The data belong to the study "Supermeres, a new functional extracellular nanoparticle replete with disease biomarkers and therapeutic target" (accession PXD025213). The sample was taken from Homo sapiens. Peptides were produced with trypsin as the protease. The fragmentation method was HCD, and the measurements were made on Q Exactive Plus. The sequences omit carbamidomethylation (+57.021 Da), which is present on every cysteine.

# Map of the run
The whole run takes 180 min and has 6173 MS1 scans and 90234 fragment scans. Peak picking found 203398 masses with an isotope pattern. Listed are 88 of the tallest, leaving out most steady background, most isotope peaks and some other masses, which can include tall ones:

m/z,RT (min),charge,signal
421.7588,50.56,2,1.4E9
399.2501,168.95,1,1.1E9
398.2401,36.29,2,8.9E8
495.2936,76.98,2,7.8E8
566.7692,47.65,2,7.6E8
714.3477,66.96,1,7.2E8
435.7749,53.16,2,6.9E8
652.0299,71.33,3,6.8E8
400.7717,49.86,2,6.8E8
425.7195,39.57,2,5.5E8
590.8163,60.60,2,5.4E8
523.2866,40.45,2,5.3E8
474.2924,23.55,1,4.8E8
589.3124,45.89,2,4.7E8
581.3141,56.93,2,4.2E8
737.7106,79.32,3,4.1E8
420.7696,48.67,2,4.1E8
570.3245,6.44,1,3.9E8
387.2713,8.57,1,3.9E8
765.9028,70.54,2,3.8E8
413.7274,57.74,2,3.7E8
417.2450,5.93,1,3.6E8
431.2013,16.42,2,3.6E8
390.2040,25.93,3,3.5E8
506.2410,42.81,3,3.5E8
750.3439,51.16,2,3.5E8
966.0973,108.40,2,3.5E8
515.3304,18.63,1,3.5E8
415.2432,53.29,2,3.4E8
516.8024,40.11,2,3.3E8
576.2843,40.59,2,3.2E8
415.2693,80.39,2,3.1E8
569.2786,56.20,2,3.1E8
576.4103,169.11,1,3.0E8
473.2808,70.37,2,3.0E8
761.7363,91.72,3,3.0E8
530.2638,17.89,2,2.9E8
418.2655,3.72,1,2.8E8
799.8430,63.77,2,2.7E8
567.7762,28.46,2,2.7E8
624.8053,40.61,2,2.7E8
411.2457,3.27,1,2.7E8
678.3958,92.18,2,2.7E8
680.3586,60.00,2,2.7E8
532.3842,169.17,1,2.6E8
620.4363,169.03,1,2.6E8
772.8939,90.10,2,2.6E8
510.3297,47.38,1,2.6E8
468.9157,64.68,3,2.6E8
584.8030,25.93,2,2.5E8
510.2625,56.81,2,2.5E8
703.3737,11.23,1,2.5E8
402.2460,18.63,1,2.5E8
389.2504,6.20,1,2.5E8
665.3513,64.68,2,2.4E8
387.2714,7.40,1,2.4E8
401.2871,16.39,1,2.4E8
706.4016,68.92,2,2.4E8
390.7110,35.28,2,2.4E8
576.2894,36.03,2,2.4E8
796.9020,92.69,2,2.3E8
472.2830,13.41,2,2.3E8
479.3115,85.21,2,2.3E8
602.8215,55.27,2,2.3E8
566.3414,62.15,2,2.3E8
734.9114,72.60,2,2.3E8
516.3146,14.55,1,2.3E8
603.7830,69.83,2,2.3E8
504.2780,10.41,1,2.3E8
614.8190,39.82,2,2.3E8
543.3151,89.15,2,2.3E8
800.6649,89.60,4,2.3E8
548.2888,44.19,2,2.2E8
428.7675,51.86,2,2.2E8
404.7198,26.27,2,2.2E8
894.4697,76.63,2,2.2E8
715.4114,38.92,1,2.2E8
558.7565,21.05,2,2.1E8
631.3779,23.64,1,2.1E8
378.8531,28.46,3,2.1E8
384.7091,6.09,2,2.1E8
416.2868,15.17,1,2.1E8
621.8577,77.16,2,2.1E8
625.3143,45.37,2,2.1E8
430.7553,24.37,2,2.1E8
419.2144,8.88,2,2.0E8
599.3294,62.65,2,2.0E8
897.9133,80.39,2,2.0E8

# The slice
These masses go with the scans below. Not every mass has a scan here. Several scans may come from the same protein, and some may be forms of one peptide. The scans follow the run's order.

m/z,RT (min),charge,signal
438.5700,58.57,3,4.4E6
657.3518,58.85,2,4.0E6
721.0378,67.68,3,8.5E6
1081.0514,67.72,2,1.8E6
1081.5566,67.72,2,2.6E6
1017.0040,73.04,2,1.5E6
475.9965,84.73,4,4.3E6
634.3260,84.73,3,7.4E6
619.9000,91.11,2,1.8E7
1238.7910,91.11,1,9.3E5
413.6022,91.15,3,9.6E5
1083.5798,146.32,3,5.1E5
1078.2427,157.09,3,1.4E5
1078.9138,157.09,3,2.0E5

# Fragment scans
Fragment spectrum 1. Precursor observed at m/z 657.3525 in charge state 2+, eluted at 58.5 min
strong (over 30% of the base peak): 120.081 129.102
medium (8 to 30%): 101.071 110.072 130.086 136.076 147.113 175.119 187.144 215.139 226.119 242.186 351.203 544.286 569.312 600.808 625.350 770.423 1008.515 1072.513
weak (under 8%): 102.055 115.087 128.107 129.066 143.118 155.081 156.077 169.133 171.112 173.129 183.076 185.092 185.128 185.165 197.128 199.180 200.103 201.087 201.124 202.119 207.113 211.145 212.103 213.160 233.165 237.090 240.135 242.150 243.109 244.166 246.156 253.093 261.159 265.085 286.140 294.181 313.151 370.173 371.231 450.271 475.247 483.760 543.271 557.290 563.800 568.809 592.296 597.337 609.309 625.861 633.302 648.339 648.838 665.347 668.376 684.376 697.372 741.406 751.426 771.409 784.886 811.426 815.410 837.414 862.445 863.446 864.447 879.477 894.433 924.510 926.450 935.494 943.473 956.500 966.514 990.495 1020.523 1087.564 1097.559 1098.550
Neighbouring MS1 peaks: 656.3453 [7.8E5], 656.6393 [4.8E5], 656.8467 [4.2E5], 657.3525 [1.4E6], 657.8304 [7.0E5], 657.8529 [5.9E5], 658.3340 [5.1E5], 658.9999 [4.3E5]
What each peak is:
| m/z | ion |
|---|---|
| 147.113 | y1 |
| 294.181 | y2 |
| 351.203 | y3 |
| 450.271 | y4 |
| 597.337 | y5 |
| 668.376 | y6 |
| 815.410 | y7 |
| 943.473 | y8 |
| 1072.513 | y9 |
| 600.808 | y10^2+ |
| 242.186 | b2 |
| 371.231 | b3 |
| 1020.523 | b9 |
| 129.102 | y1-H2O |
| 130.086 | y1-NH3 |
| 879.477 | y8-CH4SO |
| 926.450 | y8-NH3 |
| 1008.515 | y9-CH4SO |
| 568.809 | y10-CH4SO^2+ |
| 592.296 | y10-NH3^2+ |
| 625.350 | precursor-CH4SO^2+ |
| 648.339 | precursor-H2O^2+ |
| 648.838 | precursor-NH3^2+ |
| 101.071 | Q immonium |
| 102.055 | E immonium |
| 120.081 | F immonium |
| 569.312 | y10-CH4SO^2+ isotope |
Interpretation: LKEQM(+15.99)AFVGFK [almost certain, 99%]
Source protein: Cell migration-inducing and hyaluronan-binding protein (CEMIP, Q8WUJ3)

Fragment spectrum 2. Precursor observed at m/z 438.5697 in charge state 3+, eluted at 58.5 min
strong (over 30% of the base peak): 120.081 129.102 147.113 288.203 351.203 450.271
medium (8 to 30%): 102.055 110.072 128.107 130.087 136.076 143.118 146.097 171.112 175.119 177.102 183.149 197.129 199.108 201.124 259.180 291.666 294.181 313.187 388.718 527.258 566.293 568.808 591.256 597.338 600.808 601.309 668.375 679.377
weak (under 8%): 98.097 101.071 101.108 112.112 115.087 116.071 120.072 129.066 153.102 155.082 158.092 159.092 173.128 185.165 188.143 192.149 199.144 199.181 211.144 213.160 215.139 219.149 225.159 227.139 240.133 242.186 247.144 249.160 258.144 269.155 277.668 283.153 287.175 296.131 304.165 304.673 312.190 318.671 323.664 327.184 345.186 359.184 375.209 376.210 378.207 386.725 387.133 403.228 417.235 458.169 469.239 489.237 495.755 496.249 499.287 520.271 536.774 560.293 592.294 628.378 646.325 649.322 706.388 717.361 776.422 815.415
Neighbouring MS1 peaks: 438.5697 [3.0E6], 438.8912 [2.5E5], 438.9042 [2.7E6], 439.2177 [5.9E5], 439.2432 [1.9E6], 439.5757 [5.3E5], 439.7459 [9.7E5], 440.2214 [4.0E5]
Same neutral mass as scan 1, at another charge and at about the same time. Recurring here: that scan's y1, y2, y3, y4, y5, y6, y7 and y10^2+.
What each peak is:
| m/z | ion |
|---|---|
| 147.113 | y1 |
| 294.181 | y2 |
| 351.203 | y3 |
| 450.271 | y4 |
| 597.338 | y5 |
| 668.375 | y6 |
| 815.415 | y7 |
| 600.808 | y10^2+ |
| 242.186 | b2 |
| 499.287 | b4 |
| 646.325 | b5 |
| 323.664 | b5^2+ |
| 717.361 | b6 |
| 359.184 | b6^2+ |
| 129.102 | y1-H2O |
| 130.087 | y1-NH3 |
| 568.808 | y10-CH4SO^2+ |
| 592.294 | y10-NH3^2+ |
| 225.159 | b2-NH3 |
| 417.235 | precursor-CH4SO^3+ |
| 304.165 | internal-FVG |
| 101.071 | Q immonium |
| 101.108 | K immonium |
| 102.055 | E immonium |
| 120.081 | F immonium |
| 601.309 | y10^2+ isotope |
Interpretation: LKEQM(+15.99)AFVGFK [almost certain, 99%]
Source protein: Cell migration-inducing and hyaluronan-binding protein (CEMIP, Q8WUJ3)
Likely co-fragmented peptide: TPLYDLR/2 at m/z 439.24, with y1 175.119, b2 199.108, y2 288.203, b3 312.190, y3 403.228, y4 566.293, y5 679.377

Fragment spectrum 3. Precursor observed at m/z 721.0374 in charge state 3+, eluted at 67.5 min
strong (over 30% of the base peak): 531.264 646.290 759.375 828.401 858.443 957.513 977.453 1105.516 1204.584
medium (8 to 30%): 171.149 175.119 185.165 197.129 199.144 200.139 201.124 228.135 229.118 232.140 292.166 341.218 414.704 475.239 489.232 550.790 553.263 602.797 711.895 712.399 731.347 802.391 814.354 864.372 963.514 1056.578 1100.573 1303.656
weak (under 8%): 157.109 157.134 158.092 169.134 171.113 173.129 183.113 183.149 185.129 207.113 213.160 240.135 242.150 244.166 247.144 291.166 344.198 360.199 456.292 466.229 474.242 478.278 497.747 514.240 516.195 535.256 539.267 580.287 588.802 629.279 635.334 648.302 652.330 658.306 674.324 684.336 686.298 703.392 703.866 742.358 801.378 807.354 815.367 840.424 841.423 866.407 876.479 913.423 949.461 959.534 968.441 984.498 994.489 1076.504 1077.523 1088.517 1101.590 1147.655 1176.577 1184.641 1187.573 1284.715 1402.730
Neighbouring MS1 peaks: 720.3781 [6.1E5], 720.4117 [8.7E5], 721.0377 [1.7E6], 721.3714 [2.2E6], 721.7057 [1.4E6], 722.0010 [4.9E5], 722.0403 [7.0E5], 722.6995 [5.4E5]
What each peak is:
| m/z | ion |
|---|---|
| 175.119 | y1 |
| 232.140 | y2 |
| 360.199 | y3 |
| 474.242 | y4 |
| 531.264 | y5 |
| 646.290 | y6 |
| 759.375 | y7 |
| 858.443 | y8 |
| 957.513 | y9 |
| 1056.578 | y10 |
| 1184.641 | y11 |
| 292.166 | b2 |
| 807.354 | b7 |
| 864.372 | b8 |
| 977.453 | b9 |
| 489.232 | b9^2+ |
| 1105.516 | b10 |
| 553.263 | b10^2+ |
| 1204.584 | b11 |
| 602.797 | b11^2+ |
| 1303.656 | b12 |
| 652.330 | b12^2+ |
| 1402.730 | b13 |
| 157.109 | y1-H2O |
| 158.092 | y1-NH3 |
| 514.240 | y5-NH3 |
| 841.423 | y8-NH3 |
| 949.461 | a9 |
| 1077.523 | a10 |
| 171.113 | internal-GI |
| 171.149 | internal-VV-CO |
| 185.165 | internal-VI-CO |
| 199.144 | internal-VV |
| 200.139 | internal-QV-CO |
| 201.124 | internal-ID-CO |
| 213.160 | internal-VI |
| 228.135 | internal-QV |
| 229.118 | internal-ID |
| 242.150 | internal-IQ |
| 341.218 | internal-IQV |
| 516.195 | internal-PSSED |
Interpretation: KYPSSEDGIQVVVIDGNQGR [almost certain, 99%]
Source protein: Cell migration-inducing and hyaluronan-binding protein (CEMIP, Q8WUJ3)

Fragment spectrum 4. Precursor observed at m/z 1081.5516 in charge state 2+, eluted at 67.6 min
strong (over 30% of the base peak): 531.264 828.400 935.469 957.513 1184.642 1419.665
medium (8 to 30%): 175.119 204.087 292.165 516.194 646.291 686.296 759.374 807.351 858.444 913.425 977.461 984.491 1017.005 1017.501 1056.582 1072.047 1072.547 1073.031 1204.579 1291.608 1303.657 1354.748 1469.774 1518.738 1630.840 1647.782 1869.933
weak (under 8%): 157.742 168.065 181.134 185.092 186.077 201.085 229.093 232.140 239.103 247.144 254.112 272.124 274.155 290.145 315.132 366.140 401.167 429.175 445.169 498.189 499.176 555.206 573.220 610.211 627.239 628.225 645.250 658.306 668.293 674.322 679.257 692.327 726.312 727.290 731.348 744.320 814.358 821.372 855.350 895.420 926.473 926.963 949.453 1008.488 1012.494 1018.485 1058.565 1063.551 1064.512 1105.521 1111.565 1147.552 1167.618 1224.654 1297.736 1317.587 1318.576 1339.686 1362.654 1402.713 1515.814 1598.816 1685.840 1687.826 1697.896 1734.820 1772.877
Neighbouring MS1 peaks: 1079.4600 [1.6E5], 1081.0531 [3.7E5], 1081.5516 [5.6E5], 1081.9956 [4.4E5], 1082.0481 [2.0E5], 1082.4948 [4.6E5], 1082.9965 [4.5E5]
What each peak is:
| m/z | ion |
|---|---|
| 175.119 | y1 |
| 232.140 | y2 |
| 531.264 | y5 |
| 646.291 | y6 |
| 759.374 | y7 |
| 858.444 | y8 |
| 957.513 | y9 |
| 1056.582 | y10 |
| 1184.642 | y11 |
| 1297.736 | y12 |
| 1354.748 | y13 |
| 1469.774 | y14 |
| 1598.816 | y15 |
| 1685.840 | y16 |
| 1772.877 | y17 |
| 1869.933 | y18 |
| 935.469 | y18^2+ |
| 1017.005 | y19^2+ |
| 292.165 | b2 |
| 692.327 | b6 |
| 807.351 | b7 |
| 977.461 | b9 |
| 1105.521 | b10 |
| 1204.579 | b11 |
| 1303.657 | b12 |
| 1402.713 | b13 |
| 1515.814 | b14 |
| 1630.840 | b15 |
| 1167.618 | y11-NH3 |
| 926.473 | y18-H2O^2+ |
| 926.963 | y18-NH3^2+ |
| 1008.488 | y19-NH3^2+ |
| 274.155 | b2-H2O |
| 674.322 | b6-H2O |
| 1072.047 | precursor-H2O^2+ |
| 1072.547 | precursor-NH3^2+ |
| 185.092 | internal-PS |
| 254.112 | internal-PSS-H2O |
| 272.124 | internal-PSS |
| 401.167 | internal-PSSE |
| 516.194 | internal-PSSED |
| 573.220 | internal-PSSEDG |
| 1017.501 | y19^2+ isotope |
Interpretation: KYPSSEDGIQVVVIDGNQGR with an M+1 precursor [almost certain, 99%]
Source protein: Cell migration-inducing and hyaluronan-binding protein (CEMIP, Q8WUJ3)

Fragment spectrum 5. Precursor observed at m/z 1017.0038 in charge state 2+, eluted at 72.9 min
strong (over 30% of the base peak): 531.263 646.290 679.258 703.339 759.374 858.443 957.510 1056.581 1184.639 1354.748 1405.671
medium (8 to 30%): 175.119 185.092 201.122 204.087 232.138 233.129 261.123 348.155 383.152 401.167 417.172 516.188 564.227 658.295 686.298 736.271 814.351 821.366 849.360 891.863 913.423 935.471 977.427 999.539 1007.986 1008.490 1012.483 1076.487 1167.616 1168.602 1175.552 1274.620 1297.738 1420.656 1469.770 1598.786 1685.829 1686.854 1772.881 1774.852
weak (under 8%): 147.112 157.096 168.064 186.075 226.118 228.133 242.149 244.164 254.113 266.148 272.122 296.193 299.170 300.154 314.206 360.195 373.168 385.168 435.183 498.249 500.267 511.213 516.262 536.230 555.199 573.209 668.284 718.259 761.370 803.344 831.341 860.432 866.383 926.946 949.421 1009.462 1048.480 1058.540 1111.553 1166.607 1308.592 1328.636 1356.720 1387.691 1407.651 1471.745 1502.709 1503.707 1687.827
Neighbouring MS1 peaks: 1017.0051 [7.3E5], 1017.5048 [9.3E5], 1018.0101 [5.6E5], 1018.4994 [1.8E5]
Relative to scan 3, this peptide measures about 128.10 Da lighter. Recurring here: that scan's y3, y5, y6, y7, y8, y9, y10 and y11. Moved by the same mass: scan 3's b7 to 679.258 (b6 here), b8 to 736.271 (b7 here), b9 to 849.360 (b8 here), b10 to 977.427 (b9 here), b11 to 1076.487 (b10 here).
What each peak is:
| m/z | ion |
|---|---|
| 175.119 | y1 |
| 232.138 | y2 |
| 360.195 | y3 |
| 531.263 | y5 |
| 646.290 | y6 |
| 759.374 | y7 |
| 858.443 | y8 |
| 957.510 | y9 |
| 1056.581 | y10 |
| 1184.639 | y11 |
| 1297.738 | y12 |
| 1354.748 | y13 |
| 1469.770 | y14 |
| 1598.786 | y15 |
| 1685.829 | y16 |
| 1772.881 | y17 |
| 935.471 | y18^2+ |
| 261.123 | b2 |
| 348.155 | b3 |
| 435.183 | b4 |
| 564.227 | b5 |
| 679.258 | b6 |
| 736.271 | b7 |
| 849.360 | b8 |
| 977.427 | b9 |
| 1076.487 | b10 |
| 1175.552 | b11 |
| 1274.620 | b12 |
| 1387.691 | b13 |
| 1502.709 | b14 |
| 1166.607 | y11-H2O |
| 1167.616 | y11-NH3 |
| 926.946 | y18-NH3^2+ |
| 417.172 | b4-H2O |
| 718.259 | b7-H2O |
| 831.341 | b8-H2O |
| 233.129 | a2 |
| 536.230 | a5 |
| 821.366 | a8 |
| 949.421 | a9 |
| 1007.986 | precursor-H2O^2+ |
| 1008.490 | precursor-NH3^2+ |
| 157.096 | internal-PS-CO |
| 185.092 | internal-PS |
| 228.133 | internal-QV |
| 242.149 | internal-IQ |
| 254.113 | internal-PSS-H2O |
| 272.122 | internal-PSS |
| 299.170 | internal-GIQ |
| 401.167 | internal-PSSE |
| 1503.707 | b14 isotope |
Interpretation: YPSSEDGIQVVVIDGNQGR [almost certain, 99%]
Source protein: Cell migration-inducing and hyaluronan-binding protein (CEMIP, Q8WUJ3)

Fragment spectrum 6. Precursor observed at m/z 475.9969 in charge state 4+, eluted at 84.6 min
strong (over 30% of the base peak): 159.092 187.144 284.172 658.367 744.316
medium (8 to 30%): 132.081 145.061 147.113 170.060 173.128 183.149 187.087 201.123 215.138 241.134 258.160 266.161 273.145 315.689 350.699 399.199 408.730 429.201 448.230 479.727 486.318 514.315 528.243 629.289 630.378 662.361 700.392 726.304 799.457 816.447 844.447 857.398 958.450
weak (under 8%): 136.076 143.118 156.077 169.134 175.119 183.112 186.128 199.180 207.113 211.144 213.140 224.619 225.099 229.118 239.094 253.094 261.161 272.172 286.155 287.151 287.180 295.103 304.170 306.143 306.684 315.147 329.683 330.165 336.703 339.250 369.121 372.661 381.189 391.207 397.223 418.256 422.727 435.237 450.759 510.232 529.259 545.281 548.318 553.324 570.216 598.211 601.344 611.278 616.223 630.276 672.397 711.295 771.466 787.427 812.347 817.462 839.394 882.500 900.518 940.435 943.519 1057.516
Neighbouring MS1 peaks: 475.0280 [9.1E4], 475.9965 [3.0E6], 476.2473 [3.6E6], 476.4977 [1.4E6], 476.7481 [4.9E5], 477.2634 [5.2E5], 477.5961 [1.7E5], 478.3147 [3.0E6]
What each peak is:
| m/z | ion |
|---|---|
| 147.113 | y1 |
| 284.172 | y2 |
| 399.199 | y3 |
| 528.243 | y4 |
| 629.289 | y5 |
| 315.147 | y5^2+ |
| 744.316 | y6 |
| 372.661 | y6^2+ |
| 857.398 | y7 |
| 429.201 | y7^2+ |
| 958.450 | y8 |
| 479.727 | y8^2+ |
| 1057.516 | y9 |
| 529.259 | y9^2+ |
| 145.061 | b2 |
| 448.230 | b4 |
| 224.619 | b4^2+ |
| 545.281 | b5 |
| 273.145 | b5^2+ |
| 658.367 | b6 |
| 329.683 | b6^2+ |
| 844.447 | b7 |
| 422.727 | b7^2+ |
| 943.519 | b8 |
| 266.161 | y2-H2O |
| 381.189 | y3-H2O |
| 510.232 | y4-H2O |
| 611.278 | y5-H2O |
| 306.143 | y5-H2O^2+ |
| 726.304 | y6-H2O |
| 839.394 | y7-H2O |
| 940.435 | y8-H2O |
| 816.447 | a7 |
| 173.128 | internal-VT-CO |
| 183.112 | internal-VT-H2O |
| 183.149 | internal-PI-CO |
| 187.144 | internal-TL-CO |
| 201.123 | internal-VT |
| 211.144 | internal-PI |
| 215.138 | internal-TL |
| 225.099 | internal-DH-CO |
| 229.118 | internal-LD |
| 253.094 | internal-DH |
| 258.160 | internal-WV-CO |
| 286.155 | internal-WV |
| 330.165 | internal-TLD |
| 391.207 | internal-SFR |
| 397.223 | internal-PIW |
| 514.315 | internal-FRPI |
| 553.324 | internal-RPIW |
| 159.092 | W immonium |
Interpretation: GSFRPIWVTLDTEDHK [almost certain, 99%]
Source protein: Cell migration-inducing and hyaluronan-binding protein (CEMIP, Q8WUJ3)

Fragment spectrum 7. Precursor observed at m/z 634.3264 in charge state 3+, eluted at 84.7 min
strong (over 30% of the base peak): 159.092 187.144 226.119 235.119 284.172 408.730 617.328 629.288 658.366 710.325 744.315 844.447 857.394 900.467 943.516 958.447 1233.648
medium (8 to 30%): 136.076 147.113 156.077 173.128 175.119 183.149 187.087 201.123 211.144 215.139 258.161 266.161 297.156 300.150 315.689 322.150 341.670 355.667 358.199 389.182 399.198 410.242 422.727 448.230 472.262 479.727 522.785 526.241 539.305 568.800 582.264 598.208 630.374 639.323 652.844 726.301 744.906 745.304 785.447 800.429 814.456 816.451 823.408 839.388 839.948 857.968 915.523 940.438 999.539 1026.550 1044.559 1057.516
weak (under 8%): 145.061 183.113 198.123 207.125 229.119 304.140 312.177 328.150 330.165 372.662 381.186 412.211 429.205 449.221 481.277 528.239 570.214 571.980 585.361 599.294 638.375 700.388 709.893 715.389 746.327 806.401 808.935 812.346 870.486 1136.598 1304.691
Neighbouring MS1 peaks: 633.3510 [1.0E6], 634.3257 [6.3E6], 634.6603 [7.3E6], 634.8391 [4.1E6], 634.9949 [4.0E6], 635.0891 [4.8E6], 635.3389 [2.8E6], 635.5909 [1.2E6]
Same neutral mass as scan 6, in a different charge state and at about the same time. Shared peaks include that scan's y5, y6, y6^2+, y7, y7^2+, y8, y8^2+ and y9.
What each peak is:
| m/z | ion |
|---|---|
| 147.113 | y1 |
| 284.172 | y2 |
| 399.198 | y3 |
| 528.239 | y4 |
| 629.288 | y5 |
| 744.315 | y6 |
| 372.662 | y6^2+ |
| 857.394 | y7 |
| 429.205 | y7^2+ |
| 958.447 | y8 |
| 479.727 | y8^2+ |
| 1057.516 | y9 |
| 145.061 | b2 |
| 448.230 | b4 |
| 658.366 | b6 |
| 844.447 | b7 |
| 422.727 | b7^2+ |
| 943.516 | b8 |
| 472.262 | b8^2+ |
| 1044.559 | b9 |
| 522.785 | b9^2+ |
| 266.161 | y2-H2O |
| 381.186 | y3-H2O |
| 726.301 | y6-H2O |
| 839.388 | y7-H2O |
| 940.438 | y8-H2O |
| 1026.550 | b9-H2O |
| 630.374 | a6 |
| 816.451 | a7 |
| 915.523 | a8 |
| 173.128 | internal-VT-CO |
| 183.113 | internal-VT-H2O |
| 183.149 | internal-PI-CO |
| 187.144 | internal-TL-CO |
| 201.123 | internal-VT |
| 211.144 | internal-PI |
| 215.139 | internal-TL |
| 229.119 | internal-LD |
| 330.165 | internal-TLD |
| 159.092 | W immonium |
Interpretation: GSFRPIWVTLDTEDHK [almost certain, 99%]
Source protein: Cell migration-inducing and hyaluronan-binding protein (CEMIP, Q8WUJ3)
Likely co-fragmented peptide: SPHPYQLPQALAPHVDFVGGLHR/4 at m/z 634.84, with y1 175.119, y2 312.177, b3 322.150, y5 539.305, b5 582.264, y6 638.375, b6 710.325, y7 785.447, b7 823.408, y8 900.467, y9 999.539, y10 1136.598, y11 1233.648, y12 1304.691

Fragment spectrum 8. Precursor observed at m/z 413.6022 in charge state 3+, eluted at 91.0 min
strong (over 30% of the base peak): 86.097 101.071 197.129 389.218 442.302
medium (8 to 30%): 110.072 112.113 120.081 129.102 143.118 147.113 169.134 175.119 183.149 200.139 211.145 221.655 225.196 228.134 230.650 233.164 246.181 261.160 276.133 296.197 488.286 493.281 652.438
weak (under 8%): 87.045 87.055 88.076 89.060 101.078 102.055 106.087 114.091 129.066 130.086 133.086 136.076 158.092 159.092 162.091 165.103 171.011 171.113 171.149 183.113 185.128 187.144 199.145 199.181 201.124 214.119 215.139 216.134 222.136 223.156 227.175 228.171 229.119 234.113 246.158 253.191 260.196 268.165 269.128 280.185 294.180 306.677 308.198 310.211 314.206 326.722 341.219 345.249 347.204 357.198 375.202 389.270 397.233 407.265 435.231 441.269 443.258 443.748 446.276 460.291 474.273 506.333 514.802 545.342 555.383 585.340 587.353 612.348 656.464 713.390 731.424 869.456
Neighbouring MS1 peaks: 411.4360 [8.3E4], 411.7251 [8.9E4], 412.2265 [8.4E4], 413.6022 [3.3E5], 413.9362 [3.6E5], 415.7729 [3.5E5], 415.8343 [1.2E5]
What each peak is:
| m/z | ion |
|---|---|
| 147.113 | y1 |
| 246.181 | y2 |
| 345.249 | y3 |
| 442.302 | y4 |
| 221.655 | y4^2+ |
| 555.383 | y5 |
| 652.438 | y6 |
| 326.722 | y6^2+ |
| 261.160 | b2 |
| 389.218 | b3 |
| 488.286 | b4 |
| 587.353 | b5 |
| 129.102 | y1-H2O |
| 130.086 | y1-NH3 |
| 228.171 | y2-H2O |
| 233.164 | a2 |
| 460.291 | a4 |
| 169.134 | internal-VP-CO |
| 171.149 | internal-VV-CO |
| 183.149 | internal-PI-CO |
| 197.129 | internal-VP |
| 199.145 | internal-VV |
| 200.139 | internal-QV-CO |
| 211.145 | internal-PI |
| 228.134 | internal-QV |
| 276.133 | internal-FQ |
| 296.197 | internal-VVP |
| 308.198 | internal-PIP |
| 310.211 | internal-VPI |
| 375.202 | internal-FQV |
| 407.265 | internal-VPIP |
| 474.273 | internal-FQVV |
| 506.333 | internal-PIPVV |
| 86.097 | L/I immonium |
| 101.071 | Q immonium |
| 120.081 | F immonium |
Interpretation: IFQVVPIPVVK [almost certain, 99%]
Source protein: Cell migration-inducing and hyaluronan-binding protein (CEMIP, Q8WUJ3)

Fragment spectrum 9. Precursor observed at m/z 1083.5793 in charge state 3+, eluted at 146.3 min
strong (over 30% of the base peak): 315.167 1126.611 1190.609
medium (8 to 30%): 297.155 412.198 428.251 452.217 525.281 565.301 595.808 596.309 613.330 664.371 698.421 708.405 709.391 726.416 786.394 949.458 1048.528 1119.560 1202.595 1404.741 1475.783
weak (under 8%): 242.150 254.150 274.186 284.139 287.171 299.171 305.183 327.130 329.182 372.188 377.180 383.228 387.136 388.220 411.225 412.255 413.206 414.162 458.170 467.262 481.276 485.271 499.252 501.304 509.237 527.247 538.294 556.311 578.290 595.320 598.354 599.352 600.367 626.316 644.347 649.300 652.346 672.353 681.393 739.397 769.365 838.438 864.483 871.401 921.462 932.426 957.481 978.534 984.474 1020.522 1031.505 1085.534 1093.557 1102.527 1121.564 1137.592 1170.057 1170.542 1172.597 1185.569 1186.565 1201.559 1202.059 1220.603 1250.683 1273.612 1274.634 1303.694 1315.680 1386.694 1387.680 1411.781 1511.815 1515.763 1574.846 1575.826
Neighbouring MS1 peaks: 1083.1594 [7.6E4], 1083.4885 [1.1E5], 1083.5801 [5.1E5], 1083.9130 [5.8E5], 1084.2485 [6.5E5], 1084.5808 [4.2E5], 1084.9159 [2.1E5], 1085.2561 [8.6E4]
What each peak is:
| m/z | ion |
|---|---|
| 305.183 | y3 |
| 452.217 | y4 |
| 565.301 | y5 |
| 664.371 | y6 |
| 864.483 | y8 |
| 978.534 | y9 |
| 1093.557 | y10 |
| 1190.609 | y11 |
| 595.808 | y11^2+ |
| 1303.694 | y12 |
| 652.346 | y12^2+ |
| 1404.741 | y13 |
| 1475.783 | y14 |
| 1574.846 | y15 |
| 315.167 | b3 |
| 428.251 | b4 |
| 556.311 | b5 |
| 613.330 | b6 |
| 726.416 | b7 |
| 1250.683 | b11 |
| 1511.815 | b13 |
| 388.220 | y4-CH4SO |
| 501.304 | y5-CH4SO |
| 1126.611 | y11-CH4SO |
| 1172.597 | y11-H2O |
| 1411.781 | y14-CH4SO |
| 297.155 | b3-H2O |
| 411.225 | b4-NH3 |
| 538.294 | b5-H2O |
| 595.320 | b6-H2O |
| 596.309 | b6-NH3 |
| 708.405 | b7-H2O |
| 709.391 | b7-NH3 |
| 287.171 | a3 |
| 698.421 | a7 |
| 242.150 | internal-LQ |
| 284.139 | internal-PW |
| 299.171 | internal-LQG |
| 327.130 | internal-PDN |
| 377.180 | internal-NYV |
| 383.228 | internal-ATIP |
| 412.198 | internal-PWQ |
| 412.255 | internal-ILQG |
| 414.162 | internal-PDNS |
| 525.281 | internal-IPWQ |
| 527.247 | internal-PDNSI |
| 626.316 | internal-PDNSIV |
| 672.353 | internal-PWQLF |
| 786.394 | internal-PWQLFN |
Interpretation: NSILQGIPWQLFNYVATIPDNSIVLM(+15.99)ASK [almost certain, 99%]
Source protein: Cell migration-inducing and hyaluronan-binding protein (CEMIP, Q8WUJ3)

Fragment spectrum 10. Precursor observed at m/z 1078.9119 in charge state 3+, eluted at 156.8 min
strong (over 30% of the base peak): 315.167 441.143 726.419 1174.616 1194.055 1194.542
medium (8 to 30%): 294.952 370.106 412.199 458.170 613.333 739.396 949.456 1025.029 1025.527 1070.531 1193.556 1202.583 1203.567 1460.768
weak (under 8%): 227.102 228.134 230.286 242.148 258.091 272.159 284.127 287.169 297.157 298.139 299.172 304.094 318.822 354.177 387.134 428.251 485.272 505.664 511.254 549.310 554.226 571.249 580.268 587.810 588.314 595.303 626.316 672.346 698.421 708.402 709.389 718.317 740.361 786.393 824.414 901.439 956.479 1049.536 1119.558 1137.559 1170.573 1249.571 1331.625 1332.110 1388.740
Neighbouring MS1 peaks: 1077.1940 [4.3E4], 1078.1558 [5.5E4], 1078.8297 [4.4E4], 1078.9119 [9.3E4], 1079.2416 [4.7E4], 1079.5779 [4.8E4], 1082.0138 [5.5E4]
What each peak is:
| m/z | ion |
|---|---|
| 549.310 | y5 |
| 1174.616 | y11 |
| 587.810 | y11^2+ |
| 1388.740 | y13 |
| 315.167 | b3 |
| 428.251 | b4 |
| 613.333 | b6 |
| 726.419 | b7 |
| 297.157 | b3-H2O |
| 298.139 | b3-NH3 |
| 708.402 | b7-H2O |
| 709.389 | b7-NH3 |
| 287.169 | a3 |
| 698.421 | a7 |
| 272.159 | internal-VAT |
| 299.172 | internal-LQG |
| 412.199 | internal-PWQ |
| 626.316 | internal-PDNSIV |
| 786.393 | internal-PWQLFN |
| 588.314 | y11^2+ isotope |
Interpretation: NSILQGIPWQLFNYVATIPDNSIVLMASK with an M+2 precursor [about even, 55%]; alternatively NSILQGIPWQLFN(+0.98)YVATIPDNSIVLMASK with an M+1 precursor [less likely, 25%]; alternatively NSILQGIPWQ(+0.98)LFNYVATIPDNSIVLMASK with an M+1 precursor [less likely, 5%]
Either deamidation, or the instrument picked a heavier isotope.
Source protein: Cell migration-inducing and hyaluronan-binding protein (CEMIP, Q8WUJ3)

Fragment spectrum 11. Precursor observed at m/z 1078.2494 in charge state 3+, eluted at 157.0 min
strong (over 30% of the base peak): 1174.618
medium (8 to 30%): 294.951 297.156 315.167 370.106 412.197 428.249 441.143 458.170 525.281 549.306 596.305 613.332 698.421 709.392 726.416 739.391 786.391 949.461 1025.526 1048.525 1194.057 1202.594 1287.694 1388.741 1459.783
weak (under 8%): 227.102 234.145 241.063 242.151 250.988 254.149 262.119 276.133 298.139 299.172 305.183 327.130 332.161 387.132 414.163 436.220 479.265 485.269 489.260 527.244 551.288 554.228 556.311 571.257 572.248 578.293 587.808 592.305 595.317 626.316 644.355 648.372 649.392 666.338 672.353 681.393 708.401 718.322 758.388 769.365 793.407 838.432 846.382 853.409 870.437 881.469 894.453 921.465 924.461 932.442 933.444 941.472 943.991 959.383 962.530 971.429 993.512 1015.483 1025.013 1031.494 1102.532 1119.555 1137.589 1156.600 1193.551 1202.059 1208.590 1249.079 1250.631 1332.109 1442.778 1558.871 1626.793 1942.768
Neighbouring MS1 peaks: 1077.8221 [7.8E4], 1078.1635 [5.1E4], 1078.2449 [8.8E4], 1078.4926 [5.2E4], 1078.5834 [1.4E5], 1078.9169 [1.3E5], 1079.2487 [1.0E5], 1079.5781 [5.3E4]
Compared with scan 9, the neutral mass is about 15.99 Da lighter. Shared peaks include that scan's b3, b4, b5, b6, b7 and y3. Shifted by that mass: scan 9's y4 to 436.220, y5 to 549.306, y6 to 648.372, y9 to 962.530, y11 to 1174.618.
What each peak is:
| m/z | ion |
|---|---|
| 234.145 | y2 |
| 305.183 | y3 |
| 436.220 | y4 |
| 549.306 | y5 |
| 648.372 | y6 |
| 962.530 | y9 |
| 1174.618 | y11 |
| 587.808 | y11^2+ |
| 1287.694 | y12 |
| 644.355 | y12^2+ |
| 1388.741 | y13 |
| 1459.783 | y14 |
| 1558.871 | y15 |
| 315.167 | b3 |
| 428.249 | b4 |
| 556.311 | b5 |
| 613.332 | b6 |
| 726.416 | b7 |
| 1137.589 | b10 |
| 1156.600 | y11-H2O |
| 1442.778 | y14-NH3 |
| 297.156 | b3-H2O |
| 298.139 | b3-NH3 |
| 595.317 | b6-H2O |
| 596.305 | b6-NH3 |
| 708.401 | b7-H2O |
| 709.392 | b7-NH3 |
| 698.421 | a7 |
| 242.151 | internal-LQ |
| 262.119 | internal-FN |
| 299.172 | internal-LQG |
| 327.130 | internal-PDN |
| 412.197 | internal-PWQ |
| 414.163 | internal-PDNS |
| 525.281 | internal-IPWQ |
| 527.244 | internal-PDNSI |
| 626.316 | internal-PDNSIV |
| 672.353 | internal-PWQLF |
| 786.391 | internal-PWQLFN |
Interpretation: NSILQGIPWQLFNYVATIPDNSIVLMASK [almost certain, 99%]
Source protein: Cell migration-inducing and hyaluronan-binding protein (CEMIP, Q8WUJ3)

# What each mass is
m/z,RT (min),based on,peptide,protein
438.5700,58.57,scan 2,LKEQM(+15.99)AFVGFK,CEMIP
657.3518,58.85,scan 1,LKEQM(+15.99)AFVGFK,CEMIP
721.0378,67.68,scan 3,KYPSSEDGIQVVVIDGNQGR,CEMIP
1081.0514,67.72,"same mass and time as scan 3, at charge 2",KYPSSEDGIQVVVIDGNQGR,CEMIP
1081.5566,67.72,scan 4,KYPSSEDGIQVVVIDGNQGR with an M+1 precursor,CEMIP
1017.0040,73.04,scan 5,YPSSEDGIQVVVIDGNQGR,CEMIP
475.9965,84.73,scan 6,GSFRPIWVTLDTEDHK,CEMIP
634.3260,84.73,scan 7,GSFRPIWVTLDTEDHK,CEMIP
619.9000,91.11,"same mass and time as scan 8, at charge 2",IFQVVPIPVVK,CEMIP
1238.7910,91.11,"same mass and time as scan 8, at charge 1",IFQVVPIPVVK,CEMIP
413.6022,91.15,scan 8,IFQVVPIPVVK,CEMIP
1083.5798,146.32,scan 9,NSILQGIPWQLFNYVATIPDNSIVLM(+15.99)ASK,CEMIP
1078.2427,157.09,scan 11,NSILQGIPWQLFNYVATIPDNSIVLMASK,CEMIP
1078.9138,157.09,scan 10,NSILQGIPWQLFNYVATIPDNSIVLMASK with an M+2 precursor (uncertain),CEMIP

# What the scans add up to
- Scans 1, 2, 3, 4, 5, 6, 7, 8, 9, 10 and 11: 6 peptides of Cell migration-inducing and hyaluronan-binding protein (CEMIP, Q8WUJ3). These scans cover residues 1238-1257, 1266-1294, 1318-1344 and 1347-1357 of its 1361 residues.